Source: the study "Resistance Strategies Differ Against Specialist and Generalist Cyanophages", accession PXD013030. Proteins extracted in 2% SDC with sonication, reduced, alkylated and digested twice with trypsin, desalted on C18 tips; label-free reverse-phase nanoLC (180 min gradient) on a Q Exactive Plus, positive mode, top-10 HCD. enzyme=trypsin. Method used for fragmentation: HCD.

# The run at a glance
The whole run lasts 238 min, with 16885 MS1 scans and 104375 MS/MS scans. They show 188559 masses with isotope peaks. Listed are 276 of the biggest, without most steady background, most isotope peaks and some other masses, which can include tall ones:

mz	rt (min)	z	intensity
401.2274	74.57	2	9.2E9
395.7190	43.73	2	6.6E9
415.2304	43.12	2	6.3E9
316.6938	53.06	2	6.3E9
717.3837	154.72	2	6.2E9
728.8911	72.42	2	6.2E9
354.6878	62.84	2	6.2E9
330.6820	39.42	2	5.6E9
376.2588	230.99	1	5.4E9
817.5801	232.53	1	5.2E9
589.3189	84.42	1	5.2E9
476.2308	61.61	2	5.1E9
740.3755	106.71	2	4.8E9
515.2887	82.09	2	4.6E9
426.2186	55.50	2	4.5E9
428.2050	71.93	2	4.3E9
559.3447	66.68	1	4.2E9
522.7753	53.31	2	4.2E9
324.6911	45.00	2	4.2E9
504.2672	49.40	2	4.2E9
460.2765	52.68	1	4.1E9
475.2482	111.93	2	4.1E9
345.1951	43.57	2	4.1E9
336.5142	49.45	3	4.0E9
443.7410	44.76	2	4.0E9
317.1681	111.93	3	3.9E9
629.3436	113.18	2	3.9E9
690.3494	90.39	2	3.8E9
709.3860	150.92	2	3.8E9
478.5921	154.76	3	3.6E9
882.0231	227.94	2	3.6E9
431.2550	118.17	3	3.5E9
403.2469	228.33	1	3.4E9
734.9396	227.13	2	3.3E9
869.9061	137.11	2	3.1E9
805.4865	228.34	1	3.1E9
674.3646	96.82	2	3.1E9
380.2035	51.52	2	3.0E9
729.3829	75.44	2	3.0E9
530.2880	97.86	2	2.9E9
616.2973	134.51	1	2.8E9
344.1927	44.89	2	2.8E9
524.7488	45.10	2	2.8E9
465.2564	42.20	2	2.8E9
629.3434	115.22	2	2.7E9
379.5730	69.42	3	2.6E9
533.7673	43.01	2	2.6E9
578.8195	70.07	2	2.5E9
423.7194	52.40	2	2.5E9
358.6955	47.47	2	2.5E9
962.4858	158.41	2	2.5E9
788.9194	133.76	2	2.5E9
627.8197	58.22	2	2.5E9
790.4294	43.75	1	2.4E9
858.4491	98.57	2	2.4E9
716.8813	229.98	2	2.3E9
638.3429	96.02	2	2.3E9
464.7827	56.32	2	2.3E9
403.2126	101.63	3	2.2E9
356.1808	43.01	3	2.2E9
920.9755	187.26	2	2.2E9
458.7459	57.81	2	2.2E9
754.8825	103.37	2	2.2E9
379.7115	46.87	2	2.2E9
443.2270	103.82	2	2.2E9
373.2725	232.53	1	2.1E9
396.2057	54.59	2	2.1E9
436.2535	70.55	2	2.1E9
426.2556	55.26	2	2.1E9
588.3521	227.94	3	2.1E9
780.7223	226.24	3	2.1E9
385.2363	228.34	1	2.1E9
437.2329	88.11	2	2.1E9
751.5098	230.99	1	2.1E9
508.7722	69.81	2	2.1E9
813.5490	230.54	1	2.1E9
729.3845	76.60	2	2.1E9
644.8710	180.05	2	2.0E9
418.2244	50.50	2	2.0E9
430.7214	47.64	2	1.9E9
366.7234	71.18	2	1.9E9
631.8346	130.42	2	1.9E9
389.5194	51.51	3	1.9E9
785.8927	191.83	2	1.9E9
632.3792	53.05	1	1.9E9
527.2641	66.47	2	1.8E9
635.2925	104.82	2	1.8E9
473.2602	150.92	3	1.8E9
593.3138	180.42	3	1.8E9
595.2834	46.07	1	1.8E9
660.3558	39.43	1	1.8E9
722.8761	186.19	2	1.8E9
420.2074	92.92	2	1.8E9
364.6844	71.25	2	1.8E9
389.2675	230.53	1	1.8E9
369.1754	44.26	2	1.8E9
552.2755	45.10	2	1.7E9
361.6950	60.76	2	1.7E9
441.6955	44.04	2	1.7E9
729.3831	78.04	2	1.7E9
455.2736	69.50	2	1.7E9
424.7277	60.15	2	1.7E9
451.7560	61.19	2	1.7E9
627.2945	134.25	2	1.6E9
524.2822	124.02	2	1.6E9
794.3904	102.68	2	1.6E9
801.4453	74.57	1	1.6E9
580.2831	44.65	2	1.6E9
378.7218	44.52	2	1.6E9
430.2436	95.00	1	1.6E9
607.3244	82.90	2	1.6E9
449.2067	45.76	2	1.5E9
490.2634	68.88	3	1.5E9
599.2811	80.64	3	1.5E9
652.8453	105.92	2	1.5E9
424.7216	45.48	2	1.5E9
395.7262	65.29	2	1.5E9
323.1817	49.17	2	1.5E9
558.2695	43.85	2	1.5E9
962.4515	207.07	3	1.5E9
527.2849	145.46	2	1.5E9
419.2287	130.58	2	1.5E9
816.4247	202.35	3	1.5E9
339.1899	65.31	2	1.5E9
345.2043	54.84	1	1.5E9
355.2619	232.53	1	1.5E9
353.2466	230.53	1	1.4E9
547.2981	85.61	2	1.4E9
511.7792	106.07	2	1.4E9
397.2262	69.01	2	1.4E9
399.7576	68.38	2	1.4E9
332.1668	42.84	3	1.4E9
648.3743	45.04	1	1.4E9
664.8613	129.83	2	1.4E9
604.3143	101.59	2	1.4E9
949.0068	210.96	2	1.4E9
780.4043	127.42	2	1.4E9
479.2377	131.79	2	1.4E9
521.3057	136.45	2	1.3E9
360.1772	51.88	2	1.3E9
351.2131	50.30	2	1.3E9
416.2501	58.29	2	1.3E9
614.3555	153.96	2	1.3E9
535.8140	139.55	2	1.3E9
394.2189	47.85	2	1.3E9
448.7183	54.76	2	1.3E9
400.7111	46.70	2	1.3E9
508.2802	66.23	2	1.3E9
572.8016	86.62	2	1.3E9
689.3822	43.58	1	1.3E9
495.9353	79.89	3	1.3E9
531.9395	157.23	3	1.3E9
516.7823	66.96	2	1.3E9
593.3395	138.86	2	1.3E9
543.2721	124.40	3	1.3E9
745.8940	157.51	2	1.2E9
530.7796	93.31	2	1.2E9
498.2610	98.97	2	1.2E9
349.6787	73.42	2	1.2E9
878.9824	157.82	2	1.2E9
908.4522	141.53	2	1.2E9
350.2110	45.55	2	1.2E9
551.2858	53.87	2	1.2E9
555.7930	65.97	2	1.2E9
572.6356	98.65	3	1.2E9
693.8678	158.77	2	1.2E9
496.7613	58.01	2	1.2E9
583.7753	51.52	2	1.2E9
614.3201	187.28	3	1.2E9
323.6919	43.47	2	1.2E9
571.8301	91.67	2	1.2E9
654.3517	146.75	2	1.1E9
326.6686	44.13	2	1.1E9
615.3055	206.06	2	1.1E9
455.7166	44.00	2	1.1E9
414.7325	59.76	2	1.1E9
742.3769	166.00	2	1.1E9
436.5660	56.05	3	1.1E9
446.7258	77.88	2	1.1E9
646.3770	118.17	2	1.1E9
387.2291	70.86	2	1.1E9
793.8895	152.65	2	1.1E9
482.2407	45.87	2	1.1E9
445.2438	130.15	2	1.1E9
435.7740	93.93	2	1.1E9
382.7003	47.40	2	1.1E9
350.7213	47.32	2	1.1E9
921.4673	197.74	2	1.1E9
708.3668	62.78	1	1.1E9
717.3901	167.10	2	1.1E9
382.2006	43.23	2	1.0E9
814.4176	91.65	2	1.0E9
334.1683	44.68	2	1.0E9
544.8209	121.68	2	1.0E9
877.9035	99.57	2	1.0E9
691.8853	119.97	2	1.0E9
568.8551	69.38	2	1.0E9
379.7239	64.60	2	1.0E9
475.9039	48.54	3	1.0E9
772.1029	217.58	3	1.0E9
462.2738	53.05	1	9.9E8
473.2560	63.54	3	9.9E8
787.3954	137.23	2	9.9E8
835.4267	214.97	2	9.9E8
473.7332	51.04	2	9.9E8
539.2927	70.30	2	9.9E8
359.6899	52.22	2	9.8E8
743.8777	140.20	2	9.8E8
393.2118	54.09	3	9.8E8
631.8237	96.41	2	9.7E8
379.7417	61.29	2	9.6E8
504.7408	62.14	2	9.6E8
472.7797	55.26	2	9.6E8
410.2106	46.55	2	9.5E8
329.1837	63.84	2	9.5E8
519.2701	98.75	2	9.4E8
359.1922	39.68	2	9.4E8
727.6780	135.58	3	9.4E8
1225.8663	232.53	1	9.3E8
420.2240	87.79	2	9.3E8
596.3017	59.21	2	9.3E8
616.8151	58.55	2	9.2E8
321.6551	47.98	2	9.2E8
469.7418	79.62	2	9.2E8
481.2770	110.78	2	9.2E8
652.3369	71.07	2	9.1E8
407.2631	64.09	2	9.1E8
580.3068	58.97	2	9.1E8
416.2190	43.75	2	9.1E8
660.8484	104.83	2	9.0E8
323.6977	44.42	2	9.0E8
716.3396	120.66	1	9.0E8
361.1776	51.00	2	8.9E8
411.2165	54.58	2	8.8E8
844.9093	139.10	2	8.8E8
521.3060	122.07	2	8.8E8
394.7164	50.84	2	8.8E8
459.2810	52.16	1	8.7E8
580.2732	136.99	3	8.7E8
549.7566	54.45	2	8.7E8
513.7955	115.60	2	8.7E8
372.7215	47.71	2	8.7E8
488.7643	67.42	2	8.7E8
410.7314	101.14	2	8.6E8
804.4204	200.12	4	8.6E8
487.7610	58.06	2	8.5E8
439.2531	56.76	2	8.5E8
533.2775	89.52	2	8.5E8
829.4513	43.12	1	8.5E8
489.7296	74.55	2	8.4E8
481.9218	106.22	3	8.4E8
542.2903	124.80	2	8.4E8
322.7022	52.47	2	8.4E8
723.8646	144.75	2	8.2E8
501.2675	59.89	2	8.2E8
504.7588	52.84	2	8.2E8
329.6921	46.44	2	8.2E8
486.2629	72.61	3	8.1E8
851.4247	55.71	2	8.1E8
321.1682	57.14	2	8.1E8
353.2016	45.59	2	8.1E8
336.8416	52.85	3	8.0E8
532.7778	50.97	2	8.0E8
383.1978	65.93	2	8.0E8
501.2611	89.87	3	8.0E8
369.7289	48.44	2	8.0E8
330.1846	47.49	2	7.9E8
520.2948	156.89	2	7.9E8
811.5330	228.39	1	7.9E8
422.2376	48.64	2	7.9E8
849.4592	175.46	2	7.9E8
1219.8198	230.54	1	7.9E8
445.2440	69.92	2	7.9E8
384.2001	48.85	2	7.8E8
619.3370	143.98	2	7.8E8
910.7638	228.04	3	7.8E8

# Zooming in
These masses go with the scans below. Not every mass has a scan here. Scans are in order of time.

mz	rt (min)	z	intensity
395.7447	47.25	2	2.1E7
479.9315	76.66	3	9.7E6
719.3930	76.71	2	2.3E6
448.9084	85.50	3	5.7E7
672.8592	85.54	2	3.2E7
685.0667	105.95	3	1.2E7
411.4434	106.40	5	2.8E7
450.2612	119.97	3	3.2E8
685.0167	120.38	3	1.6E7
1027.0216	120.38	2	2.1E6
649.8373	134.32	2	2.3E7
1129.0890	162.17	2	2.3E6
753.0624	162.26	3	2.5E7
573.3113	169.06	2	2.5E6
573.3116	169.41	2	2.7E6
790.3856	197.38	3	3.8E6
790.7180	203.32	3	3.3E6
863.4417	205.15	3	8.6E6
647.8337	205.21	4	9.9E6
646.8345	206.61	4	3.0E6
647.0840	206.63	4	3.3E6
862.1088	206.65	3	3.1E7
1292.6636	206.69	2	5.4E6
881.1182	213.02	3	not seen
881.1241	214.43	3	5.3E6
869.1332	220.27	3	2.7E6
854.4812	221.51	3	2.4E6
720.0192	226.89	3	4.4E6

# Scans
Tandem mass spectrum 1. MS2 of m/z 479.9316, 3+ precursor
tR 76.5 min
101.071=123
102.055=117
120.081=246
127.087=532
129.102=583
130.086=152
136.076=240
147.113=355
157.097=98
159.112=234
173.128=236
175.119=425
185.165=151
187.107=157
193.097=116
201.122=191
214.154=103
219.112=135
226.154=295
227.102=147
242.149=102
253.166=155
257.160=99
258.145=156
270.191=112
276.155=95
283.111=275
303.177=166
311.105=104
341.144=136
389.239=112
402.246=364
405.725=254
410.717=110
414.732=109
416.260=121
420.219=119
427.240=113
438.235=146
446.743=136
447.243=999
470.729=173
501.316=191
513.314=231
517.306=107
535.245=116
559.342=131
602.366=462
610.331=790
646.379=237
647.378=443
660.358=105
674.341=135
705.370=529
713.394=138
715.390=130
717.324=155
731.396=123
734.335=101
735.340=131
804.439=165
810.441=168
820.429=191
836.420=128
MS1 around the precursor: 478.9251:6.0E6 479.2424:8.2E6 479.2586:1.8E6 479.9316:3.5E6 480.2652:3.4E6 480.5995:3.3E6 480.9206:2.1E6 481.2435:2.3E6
Sequence: LRPGADPETVVQR
Confidence: 0.99
Also possible: none close
Identified fragments: 610.331 b(6), 127.087 b(2)-NH3++, 602.366 y(5), 175.119 y(1), 402.246 y(3), 405.725 y(7)-H2O++, 501.316 y(4), 810.441 y(7)-H2O, 303.177 y(2), 253.166 b(2)-NH3, 713.394 y(6)-H2O, 341.144 internal PGAD, 836.420 b(8), 101.071 imm Q, 731.396 y(6), 102.055 imm E, 270.191 b(2), 414.732 y(7)++

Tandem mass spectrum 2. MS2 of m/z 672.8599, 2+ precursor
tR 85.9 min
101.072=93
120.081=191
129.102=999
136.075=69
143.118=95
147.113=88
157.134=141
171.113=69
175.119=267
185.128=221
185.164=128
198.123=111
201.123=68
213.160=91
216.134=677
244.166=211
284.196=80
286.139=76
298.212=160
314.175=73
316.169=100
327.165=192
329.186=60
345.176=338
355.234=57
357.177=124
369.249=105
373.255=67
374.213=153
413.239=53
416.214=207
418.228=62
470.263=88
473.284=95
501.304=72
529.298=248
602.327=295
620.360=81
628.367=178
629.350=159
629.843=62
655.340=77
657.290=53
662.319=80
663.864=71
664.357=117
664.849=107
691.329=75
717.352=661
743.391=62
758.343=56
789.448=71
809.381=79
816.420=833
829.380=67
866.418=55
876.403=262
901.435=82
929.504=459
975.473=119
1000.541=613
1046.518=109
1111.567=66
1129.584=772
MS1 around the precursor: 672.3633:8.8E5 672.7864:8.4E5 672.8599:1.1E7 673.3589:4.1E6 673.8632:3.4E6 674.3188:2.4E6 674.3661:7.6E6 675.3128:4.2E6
Sequence: SKEALVDEVAQR
Confidence: 0.99
Also possible: none close
Identified fragments: 816.420 y(7), 1129.584 y(10), 216.134 b(2), 717.352 y(6), 1000.541 y(9), 929.504 y(8), 345.176 b(3), 602.327 y(5), 175.119 y(1), 529.298 b(5), 185.128 internal AL, 416.214 b(4), 327.165 b(3)-H2O, 628.367 b(6), 374.213 y(3), 157.134 internal AL-CO, 185.164 internal LV-CO, 198.123 b(2)-H2O, 143.118 internal VA-CO, 473.284 y(4), 101.072 imm Q, 213.160 internal LV, 284.196 internal ALV, 501.304 a(5), 171.113 internal VA, 1111.567 y(10)-H2O, 743.391 b(7), 413.239 internal EALV

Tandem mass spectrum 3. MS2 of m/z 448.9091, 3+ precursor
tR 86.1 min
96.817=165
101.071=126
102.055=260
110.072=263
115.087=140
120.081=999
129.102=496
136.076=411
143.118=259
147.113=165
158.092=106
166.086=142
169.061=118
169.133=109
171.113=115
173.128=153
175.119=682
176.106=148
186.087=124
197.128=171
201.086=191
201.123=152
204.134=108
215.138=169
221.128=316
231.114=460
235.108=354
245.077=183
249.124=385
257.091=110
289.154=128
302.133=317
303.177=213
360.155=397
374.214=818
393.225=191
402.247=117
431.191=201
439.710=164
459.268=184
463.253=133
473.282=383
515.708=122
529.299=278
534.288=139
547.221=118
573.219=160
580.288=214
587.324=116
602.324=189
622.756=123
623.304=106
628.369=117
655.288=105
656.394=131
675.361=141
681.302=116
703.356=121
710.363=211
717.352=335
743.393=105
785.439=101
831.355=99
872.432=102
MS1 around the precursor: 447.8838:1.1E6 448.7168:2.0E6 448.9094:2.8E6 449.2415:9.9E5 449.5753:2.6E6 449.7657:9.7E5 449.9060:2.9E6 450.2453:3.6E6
The same neutral mass as scan 2, at another charge and at about the same time. Shared peaks include that scan's b(5), b(6), b(7), y(1), y(3), y(4), y(5) and y(6).
Sequence: SKEALVDEVAQR
Confidence: 0.98
Also possible: none close
Identified fragments: 374.214 y(3), 175.119 y(1), 473.282 y(4), 717.352 y(6), 529.299 b(5), 102.055 imm E, 303.177 y(2), 602.324 y(5), 101.071 imm Q, 628.369 b(6), 158.092 y(1)-NH3, 743.393 b(7), 872.432 b(8)

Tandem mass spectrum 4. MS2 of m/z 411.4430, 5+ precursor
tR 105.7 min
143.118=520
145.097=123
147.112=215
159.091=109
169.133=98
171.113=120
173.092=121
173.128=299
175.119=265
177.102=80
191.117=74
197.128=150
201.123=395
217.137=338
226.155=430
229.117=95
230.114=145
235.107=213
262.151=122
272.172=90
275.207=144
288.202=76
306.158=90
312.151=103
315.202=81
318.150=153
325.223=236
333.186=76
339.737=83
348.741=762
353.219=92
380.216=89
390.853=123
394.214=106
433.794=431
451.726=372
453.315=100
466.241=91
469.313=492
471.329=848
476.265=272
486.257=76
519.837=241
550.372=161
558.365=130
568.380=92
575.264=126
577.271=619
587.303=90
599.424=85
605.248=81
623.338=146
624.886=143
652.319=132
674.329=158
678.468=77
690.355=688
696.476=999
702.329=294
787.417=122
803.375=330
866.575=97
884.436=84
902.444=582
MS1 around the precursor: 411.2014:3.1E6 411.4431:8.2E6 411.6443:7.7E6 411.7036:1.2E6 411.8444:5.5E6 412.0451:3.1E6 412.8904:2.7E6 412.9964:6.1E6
Sequence: VTKEESIDLTAGIPKPVKK
Confidence: 0.99
Also possible: none close
Identified fragments: 696.476 y(6), 471.329 y(4), 348.741 y(6)++, 902.444 b(8), 143.118 internal GI-CO, 469.313 y(9)++, 433.794 y(8)++, 226.155 internal PK, 201.123 b(2), 451.726 b(8)++, 173.128 a(2), 519.837 y(10)++, 325.223 internal KPV, 147.112 y(1), 550.372 internal PKPVK, 674.329 b(6), 197.128 internal PV, 230.114 internal TAG, 275.207 y(2), 624.886 y(12)-H2O++, 145.097 internal TA-CO, 787.417 b(7), 173.092 internal TA, 171.113 internal GI, 394.214 b(7)++, 453.315 y(4)-H2O, 169.133 internal PV-CO, 866.575 y(8), 229.117 internal ID, 587.303 b(5), 599.424 y(5), 884.436 b(8)-H2O

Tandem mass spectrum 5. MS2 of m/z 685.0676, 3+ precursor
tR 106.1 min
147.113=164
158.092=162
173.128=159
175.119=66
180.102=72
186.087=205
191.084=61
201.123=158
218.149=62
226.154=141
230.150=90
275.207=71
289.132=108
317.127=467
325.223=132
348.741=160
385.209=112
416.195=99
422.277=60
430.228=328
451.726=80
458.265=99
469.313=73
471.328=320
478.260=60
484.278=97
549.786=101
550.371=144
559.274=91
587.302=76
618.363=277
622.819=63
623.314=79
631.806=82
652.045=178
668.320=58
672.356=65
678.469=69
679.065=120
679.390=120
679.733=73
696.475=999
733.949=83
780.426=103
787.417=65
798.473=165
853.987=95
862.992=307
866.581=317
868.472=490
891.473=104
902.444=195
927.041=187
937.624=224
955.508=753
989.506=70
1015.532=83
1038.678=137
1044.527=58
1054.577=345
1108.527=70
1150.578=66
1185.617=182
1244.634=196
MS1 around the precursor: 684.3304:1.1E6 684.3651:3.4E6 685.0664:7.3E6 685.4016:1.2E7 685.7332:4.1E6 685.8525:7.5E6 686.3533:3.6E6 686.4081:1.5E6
The same neutral mass as scan 4, in a different charge state and at about the same time. The peaks in common include scan 4's b(8)++, y(1), y(2), y(4), y(6), y(6)++, y(8) and y(9)++.
Sequence: VTKEESIDLTAGIPKPVKK
Confidence: 0.99
Also possible: none close
Identified fragments: 696.475 y(6), 471.328 y(4), 866.581 y(8), 862.992 y(16)++, 618.363 y(17)+++, 937.624 y(9), 1244.634 b(12), 902.444 b(8), 927.041 y(17)++, 652.045 y(18)+++, 798.473 y(15)++, 147.113 y(1), 348.741 y(6)++, 173.128 a(2), 201.123 b(2), 550.371 internal PKPVK, 226.154 internal PK, 325.223 internal KPV, 679.065 prec-H2O+++, 679.390 prec-NH3+++, 385.209 b(7)-H2O++, 549.786 b(10)-H2O++, 458.265 b(4), 853.987 y(16)-H2O++, 230.150 internal TK, 733.949 y(14)++, 1015.532 b(9), 451.726 b(8)++, 587.302 b(5), 469.313 y(9)++, 275.207 y(2), 787.417 b(7), 622.819 b(12)++, 422.277 internal PKPV
Apparently also in the isolation window: NAMVSPVLEPDAK, charge 2, m/z 685.85; its peaks: 186.087 b(2), 218.149 y(2), 317.127 b(3), 416.195 b(4), 430.228 y(4), 559.274 y(5), 672.356 y(6), 868.472 y(8), 955.508 y(9), 1054.577 y(10), 1185.617 y(11)

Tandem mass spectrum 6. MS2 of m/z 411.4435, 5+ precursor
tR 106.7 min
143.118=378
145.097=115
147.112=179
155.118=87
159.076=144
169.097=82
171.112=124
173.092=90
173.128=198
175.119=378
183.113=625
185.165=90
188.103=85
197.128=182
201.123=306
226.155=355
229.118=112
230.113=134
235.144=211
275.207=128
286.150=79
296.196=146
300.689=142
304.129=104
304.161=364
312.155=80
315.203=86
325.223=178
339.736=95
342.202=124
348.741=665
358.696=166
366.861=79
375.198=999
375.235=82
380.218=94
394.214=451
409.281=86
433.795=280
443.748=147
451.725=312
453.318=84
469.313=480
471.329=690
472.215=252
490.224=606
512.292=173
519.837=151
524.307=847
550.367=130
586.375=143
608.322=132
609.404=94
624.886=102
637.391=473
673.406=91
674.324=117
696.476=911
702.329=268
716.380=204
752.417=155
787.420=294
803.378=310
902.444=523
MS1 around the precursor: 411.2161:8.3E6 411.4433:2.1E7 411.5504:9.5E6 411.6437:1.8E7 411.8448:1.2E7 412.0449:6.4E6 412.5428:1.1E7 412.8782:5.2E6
Same neutral mass as scan 5, at another charge. Recurring here: that scan's b(8), b(8)++, y(1), y(2), y(4), y(6), y(6)++ and y(9)++.
Sequence: VTKEESIDLTAGIPKPVKK
Confidence: 0.99
Also possible: none close
Identified fragments: 696.476 y(6), 471.329 y(4), 348.741 y(6)++, 183.113 b(2)-H2O, 902.444 b(8), 469.313 y(9)++, 394.214 b(7)++, 143.118 internal GI-CO, 226.155 internal PK, 451.725 b(8)++, 201.123 b(2), 787.420 b(7), 433.795 y(8)++, 173.128 a(2), 197.128 internal PV, 147.112 y(1), 325.223 internal KPV, 519.837 y(10)++, 230.113 internal TAG, 550.367 internal PKPVK, 275.207 y(2), 171.112 internal GI, 342.202 internal IDL, 145.097 internal TA-CO, 229.118 internal ID, 624.886 y(12)-H2O++, 173.092 internal TA, 453.318 y(4)-H2O

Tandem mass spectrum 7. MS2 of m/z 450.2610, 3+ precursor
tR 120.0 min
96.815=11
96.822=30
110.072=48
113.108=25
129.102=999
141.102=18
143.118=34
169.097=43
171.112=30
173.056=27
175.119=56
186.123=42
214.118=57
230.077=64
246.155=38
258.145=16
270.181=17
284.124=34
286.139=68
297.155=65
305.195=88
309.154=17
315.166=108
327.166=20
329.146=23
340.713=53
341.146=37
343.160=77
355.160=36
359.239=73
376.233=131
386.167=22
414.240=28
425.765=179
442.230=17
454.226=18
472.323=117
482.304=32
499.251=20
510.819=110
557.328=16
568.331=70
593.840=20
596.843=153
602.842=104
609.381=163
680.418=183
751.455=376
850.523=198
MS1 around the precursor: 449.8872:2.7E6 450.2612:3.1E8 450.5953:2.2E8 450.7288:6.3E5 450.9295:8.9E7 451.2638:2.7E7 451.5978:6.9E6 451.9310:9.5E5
Sequence: [+42.0106]-SAQGLPPRQPKK
Confidence: 0.35
Also possible: anything else, probability 0.65
Identified fragments: 129.102 y(1)-H2O, 850.523 y(7), 425.765 y(7)++, 510.819 y(9)++, 482.304 y(8)++, 329.146 b(3), 386.167 b(4), 499.251 b(5)

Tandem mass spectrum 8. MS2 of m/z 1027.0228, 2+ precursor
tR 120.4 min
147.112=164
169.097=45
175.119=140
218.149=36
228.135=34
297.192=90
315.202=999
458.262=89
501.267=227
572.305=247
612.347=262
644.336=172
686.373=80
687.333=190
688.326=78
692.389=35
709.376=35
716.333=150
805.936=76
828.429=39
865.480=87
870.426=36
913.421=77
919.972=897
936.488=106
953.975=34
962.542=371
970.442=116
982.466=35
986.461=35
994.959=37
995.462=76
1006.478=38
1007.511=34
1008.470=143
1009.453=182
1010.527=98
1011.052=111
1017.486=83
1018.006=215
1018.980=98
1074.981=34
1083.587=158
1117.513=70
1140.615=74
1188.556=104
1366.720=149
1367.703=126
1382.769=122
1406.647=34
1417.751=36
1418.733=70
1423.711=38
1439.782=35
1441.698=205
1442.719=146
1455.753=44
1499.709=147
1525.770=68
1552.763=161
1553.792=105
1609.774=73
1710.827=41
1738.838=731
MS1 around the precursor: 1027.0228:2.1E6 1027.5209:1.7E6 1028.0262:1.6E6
Sequence: VDLQRPGVAFGPEGEGEPAK
Confidence: 0.99
Also possible: none close
Identified fragments: 315.202 y(3), 919.972 y(18)++, 1738.838 b(17), 612.347 b(5), 501.267 y(5), 1018.006 prec-H2O++, 1441.698 y(15), 687.333 y(7), 147.112 y(1), 1552.763 b(15), 1083.587 b(10), 1366.720 b(13), 970.442 y(10), 1188.556 y(12), 297.192 y(3)-H2O, 865.480 b(8), 913.421 y(9), 1140.615 b(11), 1609.774 b(16), 1117.513 y(11), 169.097 internal PA, 1423.711 b(14), 218.149 y(2), 228.135 internal GVA, 953.975 b(19)++

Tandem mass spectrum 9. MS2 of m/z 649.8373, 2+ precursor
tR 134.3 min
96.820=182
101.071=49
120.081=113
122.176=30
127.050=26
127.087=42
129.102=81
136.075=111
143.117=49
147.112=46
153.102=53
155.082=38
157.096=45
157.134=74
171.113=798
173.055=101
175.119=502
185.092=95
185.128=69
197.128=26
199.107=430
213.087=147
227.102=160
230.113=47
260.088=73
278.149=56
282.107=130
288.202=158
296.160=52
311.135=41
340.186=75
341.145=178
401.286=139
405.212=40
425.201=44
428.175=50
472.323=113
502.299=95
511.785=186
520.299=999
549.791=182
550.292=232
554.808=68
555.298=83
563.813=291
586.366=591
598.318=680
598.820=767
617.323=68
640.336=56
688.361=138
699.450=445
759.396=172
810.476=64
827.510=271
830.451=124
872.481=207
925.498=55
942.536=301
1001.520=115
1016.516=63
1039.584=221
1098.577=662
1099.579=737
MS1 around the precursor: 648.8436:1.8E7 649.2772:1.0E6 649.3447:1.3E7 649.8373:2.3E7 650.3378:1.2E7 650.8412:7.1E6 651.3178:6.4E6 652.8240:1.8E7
Sequence: GDSPDQLNALIR
Confidence: 0.99
Also possible: none close
Identified fragments: 520.299 y(9)++, 586.366 y(5), 175.119 y(1), 699.450 y(6), 942.536 y(8), 563.813 y(10)++, 827.510 y(7), 1039.584 y(9), 511.785 y(9)-NH3++, 341.145 internal PDQ, 288.202 y(2), 401.286 y(3), 472.323 y(4), 173.055 b(2), 555.298 y(10)-NH3++, 260.088 b(3), 554.808 y(10)-H2O++, 810.476 y(7)-NH3, 428.175 internal SPDQ, 101.071 imm Q

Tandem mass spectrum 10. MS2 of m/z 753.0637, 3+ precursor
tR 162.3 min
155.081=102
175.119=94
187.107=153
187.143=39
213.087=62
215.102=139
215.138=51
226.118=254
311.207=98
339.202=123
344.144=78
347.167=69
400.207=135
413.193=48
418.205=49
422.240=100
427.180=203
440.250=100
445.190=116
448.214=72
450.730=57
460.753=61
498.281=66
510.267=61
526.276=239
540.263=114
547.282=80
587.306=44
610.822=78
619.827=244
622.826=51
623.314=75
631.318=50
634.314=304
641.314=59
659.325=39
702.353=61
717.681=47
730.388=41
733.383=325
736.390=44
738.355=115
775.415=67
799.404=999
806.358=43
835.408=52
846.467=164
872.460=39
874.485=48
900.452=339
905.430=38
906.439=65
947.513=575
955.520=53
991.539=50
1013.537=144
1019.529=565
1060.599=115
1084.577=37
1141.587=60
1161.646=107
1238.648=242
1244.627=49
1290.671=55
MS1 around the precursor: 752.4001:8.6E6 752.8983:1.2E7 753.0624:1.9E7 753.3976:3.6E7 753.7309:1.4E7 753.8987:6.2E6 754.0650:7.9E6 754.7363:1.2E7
Sequence: FGAHLPDPLAPGALTPAQQAER
Confidence: 0.99
Also possible: none close
Identified fragments: 799.404 y(7), 1019.529 b(10), 900.452 y(8), 226.118 internal APG, 619.827 y(12)++, 1238.648 y(12), 526.276 b(5), 1013.537 y(9), 400.207 y(7)++, 339.202 internal LAPG, 738.355 b(7), 155.081 internal PG, 440.250 internal PGALT, 175.119 y(1), 610.822 y(12)-H2O++, 498.281 a(5), 213.087 internal PD, 510.267 b(10)++, 702.353 y(6), 1141.587 y(11), 450.730 y(8)++, 835.408 b(8), 622.826 b(13)++, 215.138 internal LT, 991.539 a(10), 631.318 y(5), 418.205 b(8)++, 413.193 b(4), 587.306 b(12)++, 187.143 internal LT-CO, 1084.577 y(10)

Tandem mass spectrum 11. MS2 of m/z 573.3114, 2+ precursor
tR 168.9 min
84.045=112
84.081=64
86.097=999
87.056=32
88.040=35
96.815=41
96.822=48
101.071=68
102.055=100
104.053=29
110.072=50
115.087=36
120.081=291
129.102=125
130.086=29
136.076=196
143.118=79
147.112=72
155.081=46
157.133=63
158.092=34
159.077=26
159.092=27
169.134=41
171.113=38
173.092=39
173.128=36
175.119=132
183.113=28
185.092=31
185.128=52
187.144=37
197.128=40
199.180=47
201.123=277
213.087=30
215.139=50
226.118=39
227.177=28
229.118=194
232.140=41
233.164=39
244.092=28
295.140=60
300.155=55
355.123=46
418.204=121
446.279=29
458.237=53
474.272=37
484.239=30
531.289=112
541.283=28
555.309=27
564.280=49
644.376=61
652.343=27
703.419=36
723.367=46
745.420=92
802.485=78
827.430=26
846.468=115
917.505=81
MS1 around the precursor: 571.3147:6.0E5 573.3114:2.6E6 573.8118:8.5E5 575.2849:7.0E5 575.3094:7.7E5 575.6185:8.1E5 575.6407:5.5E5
Sequence: DLATTLLGEGR
Confidence: 0.99
Also possible: none close
Identified fragments: 86.097 imm L/I, 201.123 a(2), 229.118 b(2), 175.119 y(1), 418.204 y(4), 846.468 y(8), 531.289 y(5), 84.045 imm E-H2O, 102.055 imm E, 745.420 y(7), 917.505 y(9), 143.118 internal LG-CO, 157.133 internal LA-CO, 644.376 y(6), 300.155 b(3), 185.128 internal LA, 215.139 internal TL, 199.180 internal LL-CO, 155.081 internal AT-H2O, 232.140 y(2), 197.128 internal TL-H2O, 173.092 internal AT, 171.113 internal LG, 187.144 internal TL-CO, 88.040 a(1), 158.092 y(1)-NH3, 484.239 b(5)-H2O, 244.092 internal GEG, 227.177 internal LL

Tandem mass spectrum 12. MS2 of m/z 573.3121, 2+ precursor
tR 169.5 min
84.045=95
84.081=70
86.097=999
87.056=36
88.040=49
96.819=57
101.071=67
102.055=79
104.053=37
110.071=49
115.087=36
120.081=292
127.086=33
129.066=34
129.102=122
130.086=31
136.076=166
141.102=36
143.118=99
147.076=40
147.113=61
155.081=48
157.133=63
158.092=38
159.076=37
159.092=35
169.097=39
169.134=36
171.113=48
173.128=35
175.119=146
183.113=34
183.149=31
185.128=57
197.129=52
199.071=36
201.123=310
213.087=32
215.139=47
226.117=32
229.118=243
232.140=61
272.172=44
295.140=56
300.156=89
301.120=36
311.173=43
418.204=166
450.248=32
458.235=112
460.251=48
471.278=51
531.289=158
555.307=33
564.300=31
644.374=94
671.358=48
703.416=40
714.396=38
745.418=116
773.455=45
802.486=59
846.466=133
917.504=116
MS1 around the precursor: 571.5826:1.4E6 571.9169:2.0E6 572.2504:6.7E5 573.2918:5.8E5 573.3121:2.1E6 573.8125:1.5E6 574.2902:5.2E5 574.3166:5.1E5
Same precursor as scan 11. The peaks in common include that scan's y(1), y(2), y(4), y(5), y(6), y(7), y(8) and y(9).
Sequence: DLATTLLGEGR
Confidence: 0.99
Also possible: none close
Identified fragments: 86.097 imm L/I, 201.123 a(2), 229.118 b(2), 418.204 y(4), 531.289 y(5), 175.119 y(1), 846.466 y(8), 745.418 y(7), 917.504 y(9), 143.118 internal LG-CO, 84.045 imm E-H2O, 644.374 y(6), 300.156 b(3), 102.055 imm E, 157.133 internal LA-CO, 232.140 y(2), 185.128 internal LA, 197.129 internal TL-H2O, 88.040 a(1), 171.113 internal LG, 215.139 internal TL, 158.092 y(1)-NH3, 450.248 y(9)-H2O++, 564.300 prec-H2O++

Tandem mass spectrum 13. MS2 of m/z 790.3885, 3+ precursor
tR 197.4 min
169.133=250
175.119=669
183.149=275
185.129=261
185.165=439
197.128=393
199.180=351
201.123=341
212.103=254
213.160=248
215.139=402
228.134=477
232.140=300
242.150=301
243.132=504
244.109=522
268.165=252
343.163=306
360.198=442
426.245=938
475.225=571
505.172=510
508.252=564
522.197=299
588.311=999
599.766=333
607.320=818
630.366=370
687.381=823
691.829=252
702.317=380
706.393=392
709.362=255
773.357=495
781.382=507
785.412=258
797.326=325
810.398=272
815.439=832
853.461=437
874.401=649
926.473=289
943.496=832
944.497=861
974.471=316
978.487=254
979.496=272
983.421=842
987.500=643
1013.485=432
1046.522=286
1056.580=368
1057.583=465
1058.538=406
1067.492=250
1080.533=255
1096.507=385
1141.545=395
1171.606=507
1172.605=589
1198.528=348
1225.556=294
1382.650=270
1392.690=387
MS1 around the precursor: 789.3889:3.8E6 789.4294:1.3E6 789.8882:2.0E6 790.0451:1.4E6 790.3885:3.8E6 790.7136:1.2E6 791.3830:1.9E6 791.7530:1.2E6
Sequence: DMVQNHLTQMLAITAM[+15.9949]EPPGR
Confidence: 0.99
Also possible: none close
Identified fragments: 426.245 y(4), 175.119 y(1), 874.401 y(8), 987.500 y(9), 1172.605 y(11) M+1, 1171.606 y(11), 773.357 y(7), 1058.538 y(10), 702.317 y(6), 1198.528 b(10), 599.766 b(10)++, 232.140 y(2), 1382.650 b(12), 709.362 y(7)-CH4SO, 691.829 b(12)++, 1067.492 b(9)

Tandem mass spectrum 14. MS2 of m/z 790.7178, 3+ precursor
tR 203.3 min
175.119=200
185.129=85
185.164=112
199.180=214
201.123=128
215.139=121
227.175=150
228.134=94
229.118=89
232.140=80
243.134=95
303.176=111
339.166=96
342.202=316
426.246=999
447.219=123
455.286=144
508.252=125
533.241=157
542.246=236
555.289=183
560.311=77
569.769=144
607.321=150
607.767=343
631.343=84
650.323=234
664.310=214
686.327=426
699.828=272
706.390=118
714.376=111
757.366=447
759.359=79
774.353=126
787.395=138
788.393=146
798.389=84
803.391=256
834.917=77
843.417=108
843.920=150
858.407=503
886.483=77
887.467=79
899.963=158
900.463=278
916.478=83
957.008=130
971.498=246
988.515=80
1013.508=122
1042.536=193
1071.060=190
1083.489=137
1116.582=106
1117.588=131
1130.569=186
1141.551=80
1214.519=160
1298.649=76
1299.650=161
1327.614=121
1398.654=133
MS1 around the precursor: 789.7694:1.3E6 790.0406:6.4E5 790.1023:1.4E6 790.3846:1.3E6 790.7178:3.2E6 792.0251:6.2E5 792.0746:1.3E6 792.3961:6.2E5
Sequence: DM[+15.9949]VQNHLTQMLAITAMEPPGR at M+1
Confidence: 0.90
Also possible: DMVQNH[+15.9949]LTQMLAITAMEPPGR at M+1, probability 0.10
Identified fragments (top candidate): 426.246 y(4), 858.407 y(8), 757.366 y(7), 686.327 y(6), 607.767 b(10)++, 699.828 b(12)++, 971.498 y(9), 542.246 b(9)++, 664.310 b(11)++, 175.119 y(1), 1042.536 y(10), 555.289 y(5), 1214.519 b(10), 533.241 b(9)-H2O++, 1083.489 b(9), 1398.654 b(12), 215.139 internal LT, 1327.614 b(11), 228.134 internal VQ, 185.129 internal LA, 232.140 y(2)

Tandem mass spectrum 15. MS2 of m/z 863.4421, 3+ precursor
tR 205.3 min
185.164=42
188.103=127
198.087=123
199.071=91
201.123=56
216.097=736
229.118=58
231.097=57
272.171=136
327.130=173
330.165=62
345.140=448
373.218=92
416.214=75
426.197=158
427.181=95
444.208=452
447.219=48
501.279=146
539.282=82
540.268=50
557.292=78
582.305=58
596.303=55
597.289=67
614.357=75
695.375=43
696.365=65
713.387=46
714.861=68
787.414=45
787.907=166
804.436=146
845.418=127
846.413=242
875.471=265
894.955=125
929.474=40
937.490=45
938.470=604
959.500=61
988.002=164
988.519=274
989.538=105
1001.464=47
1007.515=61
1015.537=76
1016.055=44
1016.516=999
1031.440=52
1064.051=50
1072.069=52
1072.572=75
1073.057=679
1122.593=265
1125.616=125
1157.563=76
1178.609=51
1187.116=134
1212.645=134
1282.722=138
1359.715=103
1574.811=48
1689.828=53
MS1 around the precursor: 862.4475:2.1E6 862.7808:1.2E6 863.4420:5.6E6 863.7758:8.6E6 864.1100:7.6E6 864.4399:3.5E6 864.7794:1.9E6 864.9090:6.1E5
Sequence: NTEVLGVSVDSQFSHLAW[+3.9949]IQTPR
Confidence: 0.90
Also possible: none close
Identified fragments: 1016.516 y(18)++, 216.097 b(2), 1073.057 y(19)++, 938.470 y(16)++, 444.208 b(4), 345.140 b(3), 875.471 y(7), 1122.593 y(20)++, 327.130 b(3)-H2O, 787.907 y(13)++, 988.002 y(17)++, 426.197 b(4)-H2O, 804.436 y(6), 501.279 y(4), 272.171 y(2), 1187.116 y(21)++, 1212.645 y(10), 188.103 a(2), 845.418 y(14)++, 894.955 y(15)++, 1125.616 y(9), 198.087 b(2)-H2O, 1359.715 y(11), 427.181 b(4)-NH3, 373.218 y(3), 199.071 b(2)-NH3, 539.282 b(5)-H2O, 557.292 b(5), 416.214 a(4), 614.357 y(5), 597.289 b(6)-NH3, 330.165 internal TEV, 1007.515 y(18)-H2O++, 229.118 internal EV, 231.097 internal TE, 201.123 internal EV-CO, 596.303 b(6)-H2O, 1689.828 y(14), 1178.609 y(21)-NH3++, 540.268 b(5)-NH3, 1064.051 y(19)-H2O++, 1574.811 y(13), 713.387 b(7), 787.414 y(6)-NH3, 695.375 b(7)-H2O

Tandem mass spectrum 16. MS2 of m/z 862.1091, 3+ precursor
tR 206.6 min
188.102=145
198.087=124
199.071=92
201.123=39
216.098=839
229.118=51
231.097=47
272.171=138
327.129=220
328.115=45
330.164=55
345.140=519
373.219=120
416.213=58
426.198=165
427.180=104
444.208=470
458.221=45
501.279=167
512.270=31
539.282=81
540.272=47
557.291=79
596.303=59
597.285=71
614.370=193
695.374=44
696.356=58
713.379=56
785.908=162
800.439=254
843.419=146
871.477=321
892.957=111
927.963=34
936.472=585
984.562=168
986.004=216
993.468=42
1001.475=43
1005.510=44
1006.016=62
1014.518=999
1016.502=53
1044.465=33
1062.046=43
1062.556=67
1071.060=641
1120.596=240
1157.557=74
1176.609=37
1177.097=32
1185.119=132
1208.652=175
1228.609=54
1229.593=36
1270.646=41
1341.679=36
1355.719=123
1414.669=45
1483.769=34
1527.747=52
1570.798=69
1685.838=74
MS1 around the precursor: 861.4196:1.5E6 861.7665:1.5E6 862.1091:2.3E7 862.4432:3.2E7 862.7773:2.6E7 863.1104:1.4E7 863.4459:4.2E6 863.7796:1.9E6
Compared with scan 15, this peptide measures about 4.00 Da lighter. The peaks in common include that scan's b(2), b(3), b(4), b(5), b(7), y(2), y(3) and y(4). Moved by the same mass: scan 15's y(6) to 800.439, y(7) to 871.477, y(10) to 1208.652, y(11) to 1355.719, y(13) to 1570.798.
Sequence: NTEVLGVSVDSQFSHLAWIQTPR
Confidence: 0.99
Also possible: none close
Identified fragments: 216.098 b(2), 1071.060 y(19)++, 936.472 y(16)++, 345.140 b(3), 444.208 b(4), 871.477 y(7), 800.439 y(6), 1120.596 y(20)++, 327.129 b(3)-H2O, 986.004 y(17)++, 1208.652 y(10), 984.562 y(8), 501.279 y(4), 426.198 b(4)-H2O, 785.908 y(13)++, 843.419 y(14)++, 188.102 a(2), 272.171 y(2), 1185.119 y(21)++, 198.087 b(2)-H2O, 1355.719 y(11), 373.219 y(3), 427.180 b(4)-NH3, 199.071 b(2)-NH3, 539.282 b(5)-H2O, 557.291 b(5), 1685.838 y(14), 597.285 b(6)-NH3, 1570.798 y(13), 1062.556 y(19)-H2O++ M+1, 1006.016 y(18)-H2O++ M+1, 596.303 b(6)-H2O, 696.356 b(7)-NH3, 416.213 a(4), 713.379 b(7), 330.164 internal TEV, 229.118 internal EV, 231.097 internal TE, 328.115 b(3)-NH3, 695.374 b(7)-H2O, 1005.510 y(18)-H2O++, 1062.046 y(19)-H2O++, 201.123 internal EV-CO, 1176.609 y(21)-NH3++, 1229.593 b(12), 1483.769 y(12), 927.963 y(16)-NH3++

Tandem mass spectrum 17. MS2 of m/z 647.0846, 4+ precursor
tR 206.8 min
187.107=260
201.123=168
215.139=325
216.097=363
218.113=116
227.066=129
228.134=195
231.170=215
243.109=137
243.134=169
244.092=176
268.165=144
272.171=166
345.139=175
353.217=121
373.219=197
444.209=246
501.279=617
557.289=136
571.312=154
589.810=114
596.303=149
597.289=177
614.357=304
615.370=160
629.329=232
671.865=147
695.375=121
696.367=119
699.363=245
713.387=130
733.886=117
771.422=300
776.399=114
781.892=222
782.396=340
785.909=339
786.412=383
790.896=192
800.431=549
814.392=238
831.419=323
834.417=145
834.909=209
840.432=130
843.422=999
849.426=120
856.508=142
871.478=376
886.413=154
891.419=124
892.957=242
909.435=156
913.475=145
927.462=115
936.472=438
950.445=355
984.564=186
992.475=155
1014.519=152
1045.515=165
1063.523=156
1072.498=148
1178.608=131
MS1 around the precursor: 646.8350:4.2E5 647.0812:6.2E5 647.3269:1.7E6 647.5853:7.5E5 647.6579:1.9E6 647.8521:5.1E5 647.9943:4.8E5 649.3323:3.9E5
Sequence: NTEVLGVSVDSQFSHLAWIQTPR at M+1
Confidence: 0.99
Also possible: none close
Identified fragments: 843.422 y(14)++, 501.279 y(4), 800.431 y(6), 936.472 y(16)++, 786.412 y(13)++ M+1, 871.478 y(7), 216.097 b(2), 782.396 b(8)-H2O, 785.909 y(13)++, 614.357 y(5), 187.107 internal VS, 444.209 b(4), 892.957 b(17)++, 834.909 y(14)-NH3++, 373.219 y(3), 984.564 y(8), 597.289 b(6)-NH3, 345.139 b(3), 272.171 y(2), 1014.519 b(10), 596.303 b(6)-H2O, 834.417 y(14)-H2O++, 557.289 b(5), 713.387 b(7), 695.375 b(7)-H2O, 733.886 y(12)-NH3++, 927.462 y(16)-H2O++

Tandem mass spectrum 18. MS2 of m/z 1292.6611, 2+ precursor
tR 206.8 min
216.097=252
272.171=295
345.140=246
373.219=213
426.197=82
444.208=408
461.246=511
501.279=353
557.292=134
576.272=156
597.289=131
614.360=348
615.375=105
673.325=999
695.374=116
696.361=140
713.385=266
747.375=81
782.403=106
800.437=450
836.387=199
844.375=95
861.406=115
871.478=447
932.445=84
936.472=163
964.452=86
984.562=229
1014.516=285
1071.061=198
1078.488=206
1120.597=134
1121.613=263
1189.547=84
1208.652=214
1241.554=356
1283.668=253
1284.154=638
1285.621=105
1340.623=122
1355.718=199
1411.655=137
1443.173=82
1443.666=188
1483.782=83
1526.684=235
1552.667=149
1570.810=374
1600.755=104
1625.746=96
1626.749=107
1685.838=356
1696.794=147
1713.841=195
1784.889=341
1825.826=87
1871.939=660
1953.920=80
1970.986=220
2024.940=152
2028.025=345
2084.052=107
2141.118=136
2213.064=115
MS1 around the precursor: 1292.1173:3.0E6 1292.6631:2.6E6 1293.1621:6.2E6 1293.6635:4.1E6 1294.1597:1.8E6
The same neutral mass as scan 16, in a different charge state and at about the same time. The peaks in common include that scan's y(10), y(11), y(12), y(13), y(14), y(16)++, y(19)++ and y(20)++.
Sequence: NTEVLGVSVDSQFSHLAWIQTPR
Confidence: 0.99
Also possible: none close
Identified fragments: 1871.939 y(16), 1284.154 prec-NH3++, 800.437 y(6), 871.478 y(7), 444.208 b(4), 1570.810 y(13), 1685.838 y(14), 501.279 y(4), 614.360 y(5), 2028.025 y(18), 1784.889 b(17), 272.171 y(2), 1014.516 b(10), 713.385 b(7), 1121.613 y(9), 1283.668 prec-H2O++, 216.097 b(2), 345.140 b(3), 984.562 y(8), 1208.652 y(10), 373.219 y(3), 1355.718 y(11), 1071.061 y(19)++, 1713.841 b(16), 936.472 y(16)++, 696.361 b(7)-NH3, 2141.118 y(19), 557.292 b(5), 1120.597 y(20)++, 597.289 b(6)-NH3, 695.374 b(7)-H2O, 2084.052 b(19), 782.403 b(8)-H2O, 1600.755 b(15), 1483.782 y(12), 426.197 b(4)-H2O, 1953.920 b(18)-NH3

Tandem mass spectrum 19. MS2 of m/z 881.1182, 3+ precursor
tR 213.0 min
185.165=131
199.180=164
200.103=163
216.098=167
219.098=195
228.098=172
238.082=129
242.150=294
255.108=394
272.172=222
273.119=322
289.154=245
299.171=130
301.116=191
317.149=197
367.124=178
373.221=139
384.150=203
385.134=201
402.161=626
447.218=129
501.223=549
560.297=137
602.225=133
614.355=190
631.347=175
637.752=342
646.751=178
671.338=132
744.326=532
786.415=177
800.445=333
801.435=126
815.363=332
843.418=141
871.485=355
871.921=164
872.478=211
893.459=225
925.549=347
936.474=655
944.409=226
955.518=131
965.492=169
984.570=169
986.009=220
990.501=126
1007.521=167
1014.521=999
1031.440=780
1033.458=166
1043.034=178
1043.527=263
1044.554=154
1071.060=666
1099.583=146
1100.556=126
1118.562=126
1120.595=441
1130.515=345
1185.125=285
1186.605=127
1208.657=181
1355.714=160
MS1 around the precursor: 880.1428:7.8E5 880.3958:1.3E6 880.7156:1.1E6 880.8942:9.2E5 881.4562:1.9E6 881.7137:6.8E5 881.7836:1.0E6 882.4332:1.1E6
Relative to scan 18, this peptide measures about 57.03 Da heavier. Recurring here: scan 18's y(6), y(7), y(8), y(10), y(11), y(16)++, y(19)++ and y(20)++. Moved by the same mass: scan 18's b(2) to 273.119, b(3) to 402.161, b(4) to 501.223.
Sequence: [+57.0215]-NTEVLGVSVDSQFSHLAWIQTPR
Confidence: 0.70
Also possible: anything else, probability 0.30
Identified fragments: 1014.521 y(18)++, 1071.060 y(19)++, 936.474 y(16)++, 402.161 b(3), 501.223 b(4), 1120.595 y(20)++, 255.108 b(2)-H2O, 871.485 y(7), 800.445 y(6), 273.119 b(2), 242.150 internal IQ, 1185.125 y(21)++, 272.172 y(2), 986.009 y(17)++, 384.150 b(3)-H2O, 385.134 b(3)-NH3, 614.355 y(5), 1208.657 y(10), 984.570 y(8), 216.098 internal SQ, 1355.714 y(11), 843.418 y(14)++, 373.221 y(3), 671.338 b(6), 299.171 y(5)-NH3++

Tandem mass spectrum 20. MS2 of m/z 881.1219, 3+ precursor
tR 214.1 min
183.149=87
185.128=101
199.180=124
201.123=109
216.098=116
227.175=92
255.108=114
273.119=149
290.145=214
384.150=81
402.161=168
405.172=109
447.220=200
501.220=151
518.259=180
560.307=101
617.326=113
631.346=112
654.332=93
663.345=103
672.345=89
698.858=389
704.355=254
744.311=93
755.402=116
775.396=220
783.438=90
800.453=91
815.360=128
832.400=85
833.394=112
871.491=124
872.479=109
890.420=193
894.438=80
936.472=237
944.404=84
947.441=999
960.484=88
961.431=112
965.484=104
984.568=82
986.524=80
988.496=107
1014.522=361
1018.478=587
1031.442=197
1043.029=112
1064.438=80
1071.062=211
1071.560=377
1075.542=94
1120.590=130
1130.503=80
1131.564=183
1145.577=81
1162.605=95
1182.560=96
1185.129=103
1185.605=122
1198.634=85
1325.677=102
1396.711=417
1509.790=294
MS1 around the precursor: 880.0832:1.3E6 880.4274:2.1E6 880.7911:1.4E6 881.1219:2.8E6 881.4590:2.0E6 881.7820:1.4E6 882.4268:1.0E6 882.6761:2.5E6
Sequence: [+57.0215]-NTEVLGVSVDSQFSHLAWIQTPR
Confidence: 0.30
Also possible: anything else, probability 0.70
Identified fragments: 1071.560 y(19)++ M+1, 1014.522 y(18)++, 936.472 y(16)++, 1071.062 y(19)++, 402.161 b(3), 273.119 b(2), 1120.590 y(20)++, 871.491 y(7), 1185.605 b(21)++, 255.108 b(2)-H2O, 1185.129 y(21)++, 800.453 y(6), 984.568 y(8), 384.150 b(3)-H2O

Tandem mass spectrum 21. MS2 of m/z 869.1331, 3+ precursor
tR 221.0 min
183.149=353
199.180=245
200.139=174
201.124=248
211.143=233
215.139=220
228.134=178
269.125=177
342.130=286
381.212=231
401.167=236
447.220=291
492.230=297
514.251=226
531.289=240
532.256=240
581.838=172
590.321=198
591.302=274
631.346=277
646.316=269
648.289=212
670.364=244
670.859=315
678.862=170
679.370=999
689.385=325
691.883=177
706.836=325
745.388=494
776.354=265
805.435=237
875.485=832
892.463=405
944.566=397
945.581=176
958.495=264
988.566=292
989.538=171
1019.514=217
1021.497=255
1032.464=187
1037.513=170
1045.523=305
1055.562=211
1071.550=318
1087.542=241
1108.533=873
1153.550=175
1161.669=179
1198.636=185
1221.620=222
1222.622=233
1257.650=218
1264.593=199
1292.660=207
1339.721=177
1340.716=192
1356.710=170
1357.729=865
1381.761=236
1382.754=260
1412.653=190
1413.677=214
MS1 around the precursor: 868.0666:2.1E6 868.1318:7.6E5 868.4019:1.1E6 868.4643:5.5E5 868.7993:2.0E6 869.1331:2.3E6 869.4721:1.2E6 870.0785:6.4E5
Sequence: TTDTIIFSASPIPGNTISVVNTIDK at M+1
Confidence: 0.90
Also possible: none close
Identified fragments: 679.370 y(13)++, 1357.729 y(13), 875.485 y(8), 689.385 y(6), 670.859 y(13)-NH3++, 988.566 y(9), 670.364 y(13)-H2O++, 532.256 b(5), 401.167 b(4)-H2O, 514.251 b(5)-H2O, 1019.514 b(10)-H2O, 590.321 y(5), 1340.716 y(13)-NH3, 1339.721 y(13)-H2O, 269.125 internal PGN, 1037.513 b(10)

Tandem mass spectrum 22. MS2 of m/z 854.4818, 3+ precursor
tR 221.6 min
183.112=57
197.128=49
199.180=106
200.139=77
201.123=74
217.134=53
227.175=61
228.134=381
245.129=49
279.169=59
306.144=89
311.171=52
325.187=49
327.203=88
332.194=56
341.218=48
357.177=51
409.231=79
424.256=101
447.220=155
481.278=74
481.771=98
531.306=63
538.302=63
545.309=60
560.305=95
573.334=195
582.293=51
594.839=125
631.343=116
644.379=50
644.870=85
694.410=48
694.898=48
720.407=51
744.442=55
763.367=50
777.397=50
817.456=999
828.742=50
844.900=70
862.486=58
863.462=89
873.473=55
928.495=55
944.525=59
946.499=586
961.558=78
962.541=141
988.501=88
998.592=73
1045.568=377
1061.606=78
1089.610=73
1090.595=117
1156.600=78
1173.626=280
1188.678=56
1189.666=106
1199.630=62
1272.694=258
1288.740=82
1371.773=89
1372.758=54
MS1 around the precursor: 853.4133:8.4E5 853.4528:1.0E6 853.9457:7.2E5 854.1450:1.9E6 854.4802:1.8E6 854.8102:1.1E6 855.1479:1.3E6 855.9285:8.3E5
Sequence: INPVNGPLGVQVVVQVEPFPTLSR at M+2
Confidence: 0.98
Also possible: none close
Identified fragments: 817.456 y(7), 946.499 y(8), 228.134 b(2), 1045.568 y(9), 1173.626 y(10), 1272.694 y(11), 573.334 y(5), 424.256 b(4), 1371.773 y(12), 327.203 internal VQV, 409.231 y(7)++, 1061.606 a(11), 1156.600 y(10)-NH3, 200.139 a(2), 201.123 internal LS, 1089.610 b(11), 538.302 b(5), 944.525 b(10)-NH3, 862.486 b(9), 183.112 internal LS-H2O, 1188.678 b(12), 928.495 y(8)-H2O, 217.134 internal PF-CO, 311.171 internal NPV, 357.177 internal QVE, 720.407 y(6), 325.187 b(3), 197.128 internal PV, 245.129 internal PF

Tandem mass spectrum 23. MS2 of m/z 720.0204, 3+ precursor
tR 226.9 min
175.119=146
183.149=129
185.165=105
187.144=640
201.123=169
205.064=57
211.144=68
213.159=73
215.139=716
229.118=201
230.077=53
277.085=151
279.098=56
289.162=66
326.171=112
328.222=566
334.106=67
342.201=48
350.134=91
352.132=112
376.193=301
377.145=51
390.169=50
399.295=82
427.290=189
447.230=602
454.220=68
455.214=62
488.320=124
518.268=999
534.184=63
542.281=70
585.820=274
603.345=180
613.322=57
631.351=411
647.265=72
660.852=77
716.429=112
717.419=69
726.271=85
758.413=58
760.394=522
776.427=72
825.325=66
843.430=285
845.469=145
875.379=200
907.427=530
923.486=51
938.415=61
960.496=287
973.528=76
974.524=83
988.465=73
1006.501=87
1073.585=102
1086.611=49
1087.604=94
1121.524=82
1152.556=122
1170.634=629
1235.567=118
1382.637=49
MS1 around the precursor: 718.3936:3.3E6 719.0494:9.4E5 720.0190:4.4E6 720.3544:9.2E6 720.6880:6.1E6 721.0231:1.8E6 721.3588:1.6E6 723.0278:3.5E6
Sequence: TLLVYDAFNDVM[+15.9949]ELAASNR
Confidence: 0.99
Also possible: none close
Identified fragments: 518.268 y(5), 215.139 b(2), 187.144 a(2), 447.230 y(4), 328.222 b(3), 907.427 y(8), 760.394 y(7), 631.351 y(6), 376.193 y(3), 843.430 y(8)-CH4SO, 427.290 b(4), 277.085 internal M[+15.9949]E, 175.119 y(1), 1152.556 b(10), 1235.567 y(11), 185.165 internal LV-CO, 350.134 internal YDA, 1006.501 y(9), 1121.524 y(10), 399.295 a(4), 213.159 internal LV, 454.220 y(8)++, 289.162 y(2), 758.413 b(7)-H2O, 279.098 internal YD, 230.077 internal ND, 923.486 b(8), 377.145 internal FND, 390.169 internal M[+15.9949]EL, 1382.637 y(12)

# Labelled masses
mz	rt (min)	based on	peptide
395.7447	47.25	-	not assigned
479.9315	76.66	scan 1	LRPGADPETVVQR
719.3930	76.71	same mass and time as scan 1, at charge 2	LRPGADPETVVQR
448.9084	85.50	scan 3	SKEALVDEVAQR
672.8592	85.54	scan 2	SKEALVDEVAQR
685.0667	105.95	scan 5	VTKEESIDLTAGIPKPVKK
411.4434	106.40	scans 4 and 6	VTKEESIDLTAGIPKPVKK
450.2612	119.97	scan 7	[+42.0106]-SAQGLPPRQPKK (only a guess)
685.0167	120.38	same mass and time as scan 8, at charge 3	VDLQRPGVAFGPEGEGEPAK
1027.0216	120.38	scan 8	VDLQRPGVAFGPEGEGEPAK
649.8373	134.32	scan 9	GDSPDQLNALIR
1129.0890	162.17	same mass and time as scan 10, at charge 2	FGAHLPDPLAPGALTPAQQAER
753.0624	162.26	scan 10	FGAHLPDPLAPGALTPAQQAER
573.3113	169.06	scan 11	DLATTLLGEGR
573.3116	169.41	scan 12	DLATTLLGEGR
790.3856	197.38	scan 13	DMVQNHLTQMLAITAM[+15.9949]EPPGR
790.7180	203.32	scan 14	DM[+15.9949]VQNHLTQMLAITAMEPPGR at M+1 (site uncertain)
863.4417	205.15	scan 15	NTEVLGVSVDSQFSHLAW[+3.9949]IQTPR
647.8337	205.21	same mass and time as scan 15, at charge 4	NTEVLGVSVDSQFSHLAW[+3.9949]IQTPR
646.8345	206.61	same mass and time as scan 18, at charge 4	NTEVLGVSVDSQFSHLAWIQTPR
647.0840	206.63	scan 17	NTEVLGVSVDSQFSHLAWIQTPR at M+1
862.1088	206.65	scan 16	NTEVLGVSVDSQFSHLAWIQTPR
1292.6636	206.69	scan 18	NTEVLGVSVDSQFSHLAWIQTPR
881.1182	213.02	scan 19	[+57.0215]-NTEVLGVSVDSQFSHLAWIQTPR (uncertain)
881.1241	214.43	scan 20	[+57.0215]-NTEVLGVSVDSQFSHLAWIQTPR (only a guess)
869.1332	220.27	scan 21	TTDTIIFSASPIPGNTISVVNTIDK at M+1
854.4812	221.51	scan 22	INPVNGPLGVQVVVQVEPFPTLSR at M+2
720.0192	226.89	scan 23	TLLVYDAFNDVM[+15.9949]ELAASNR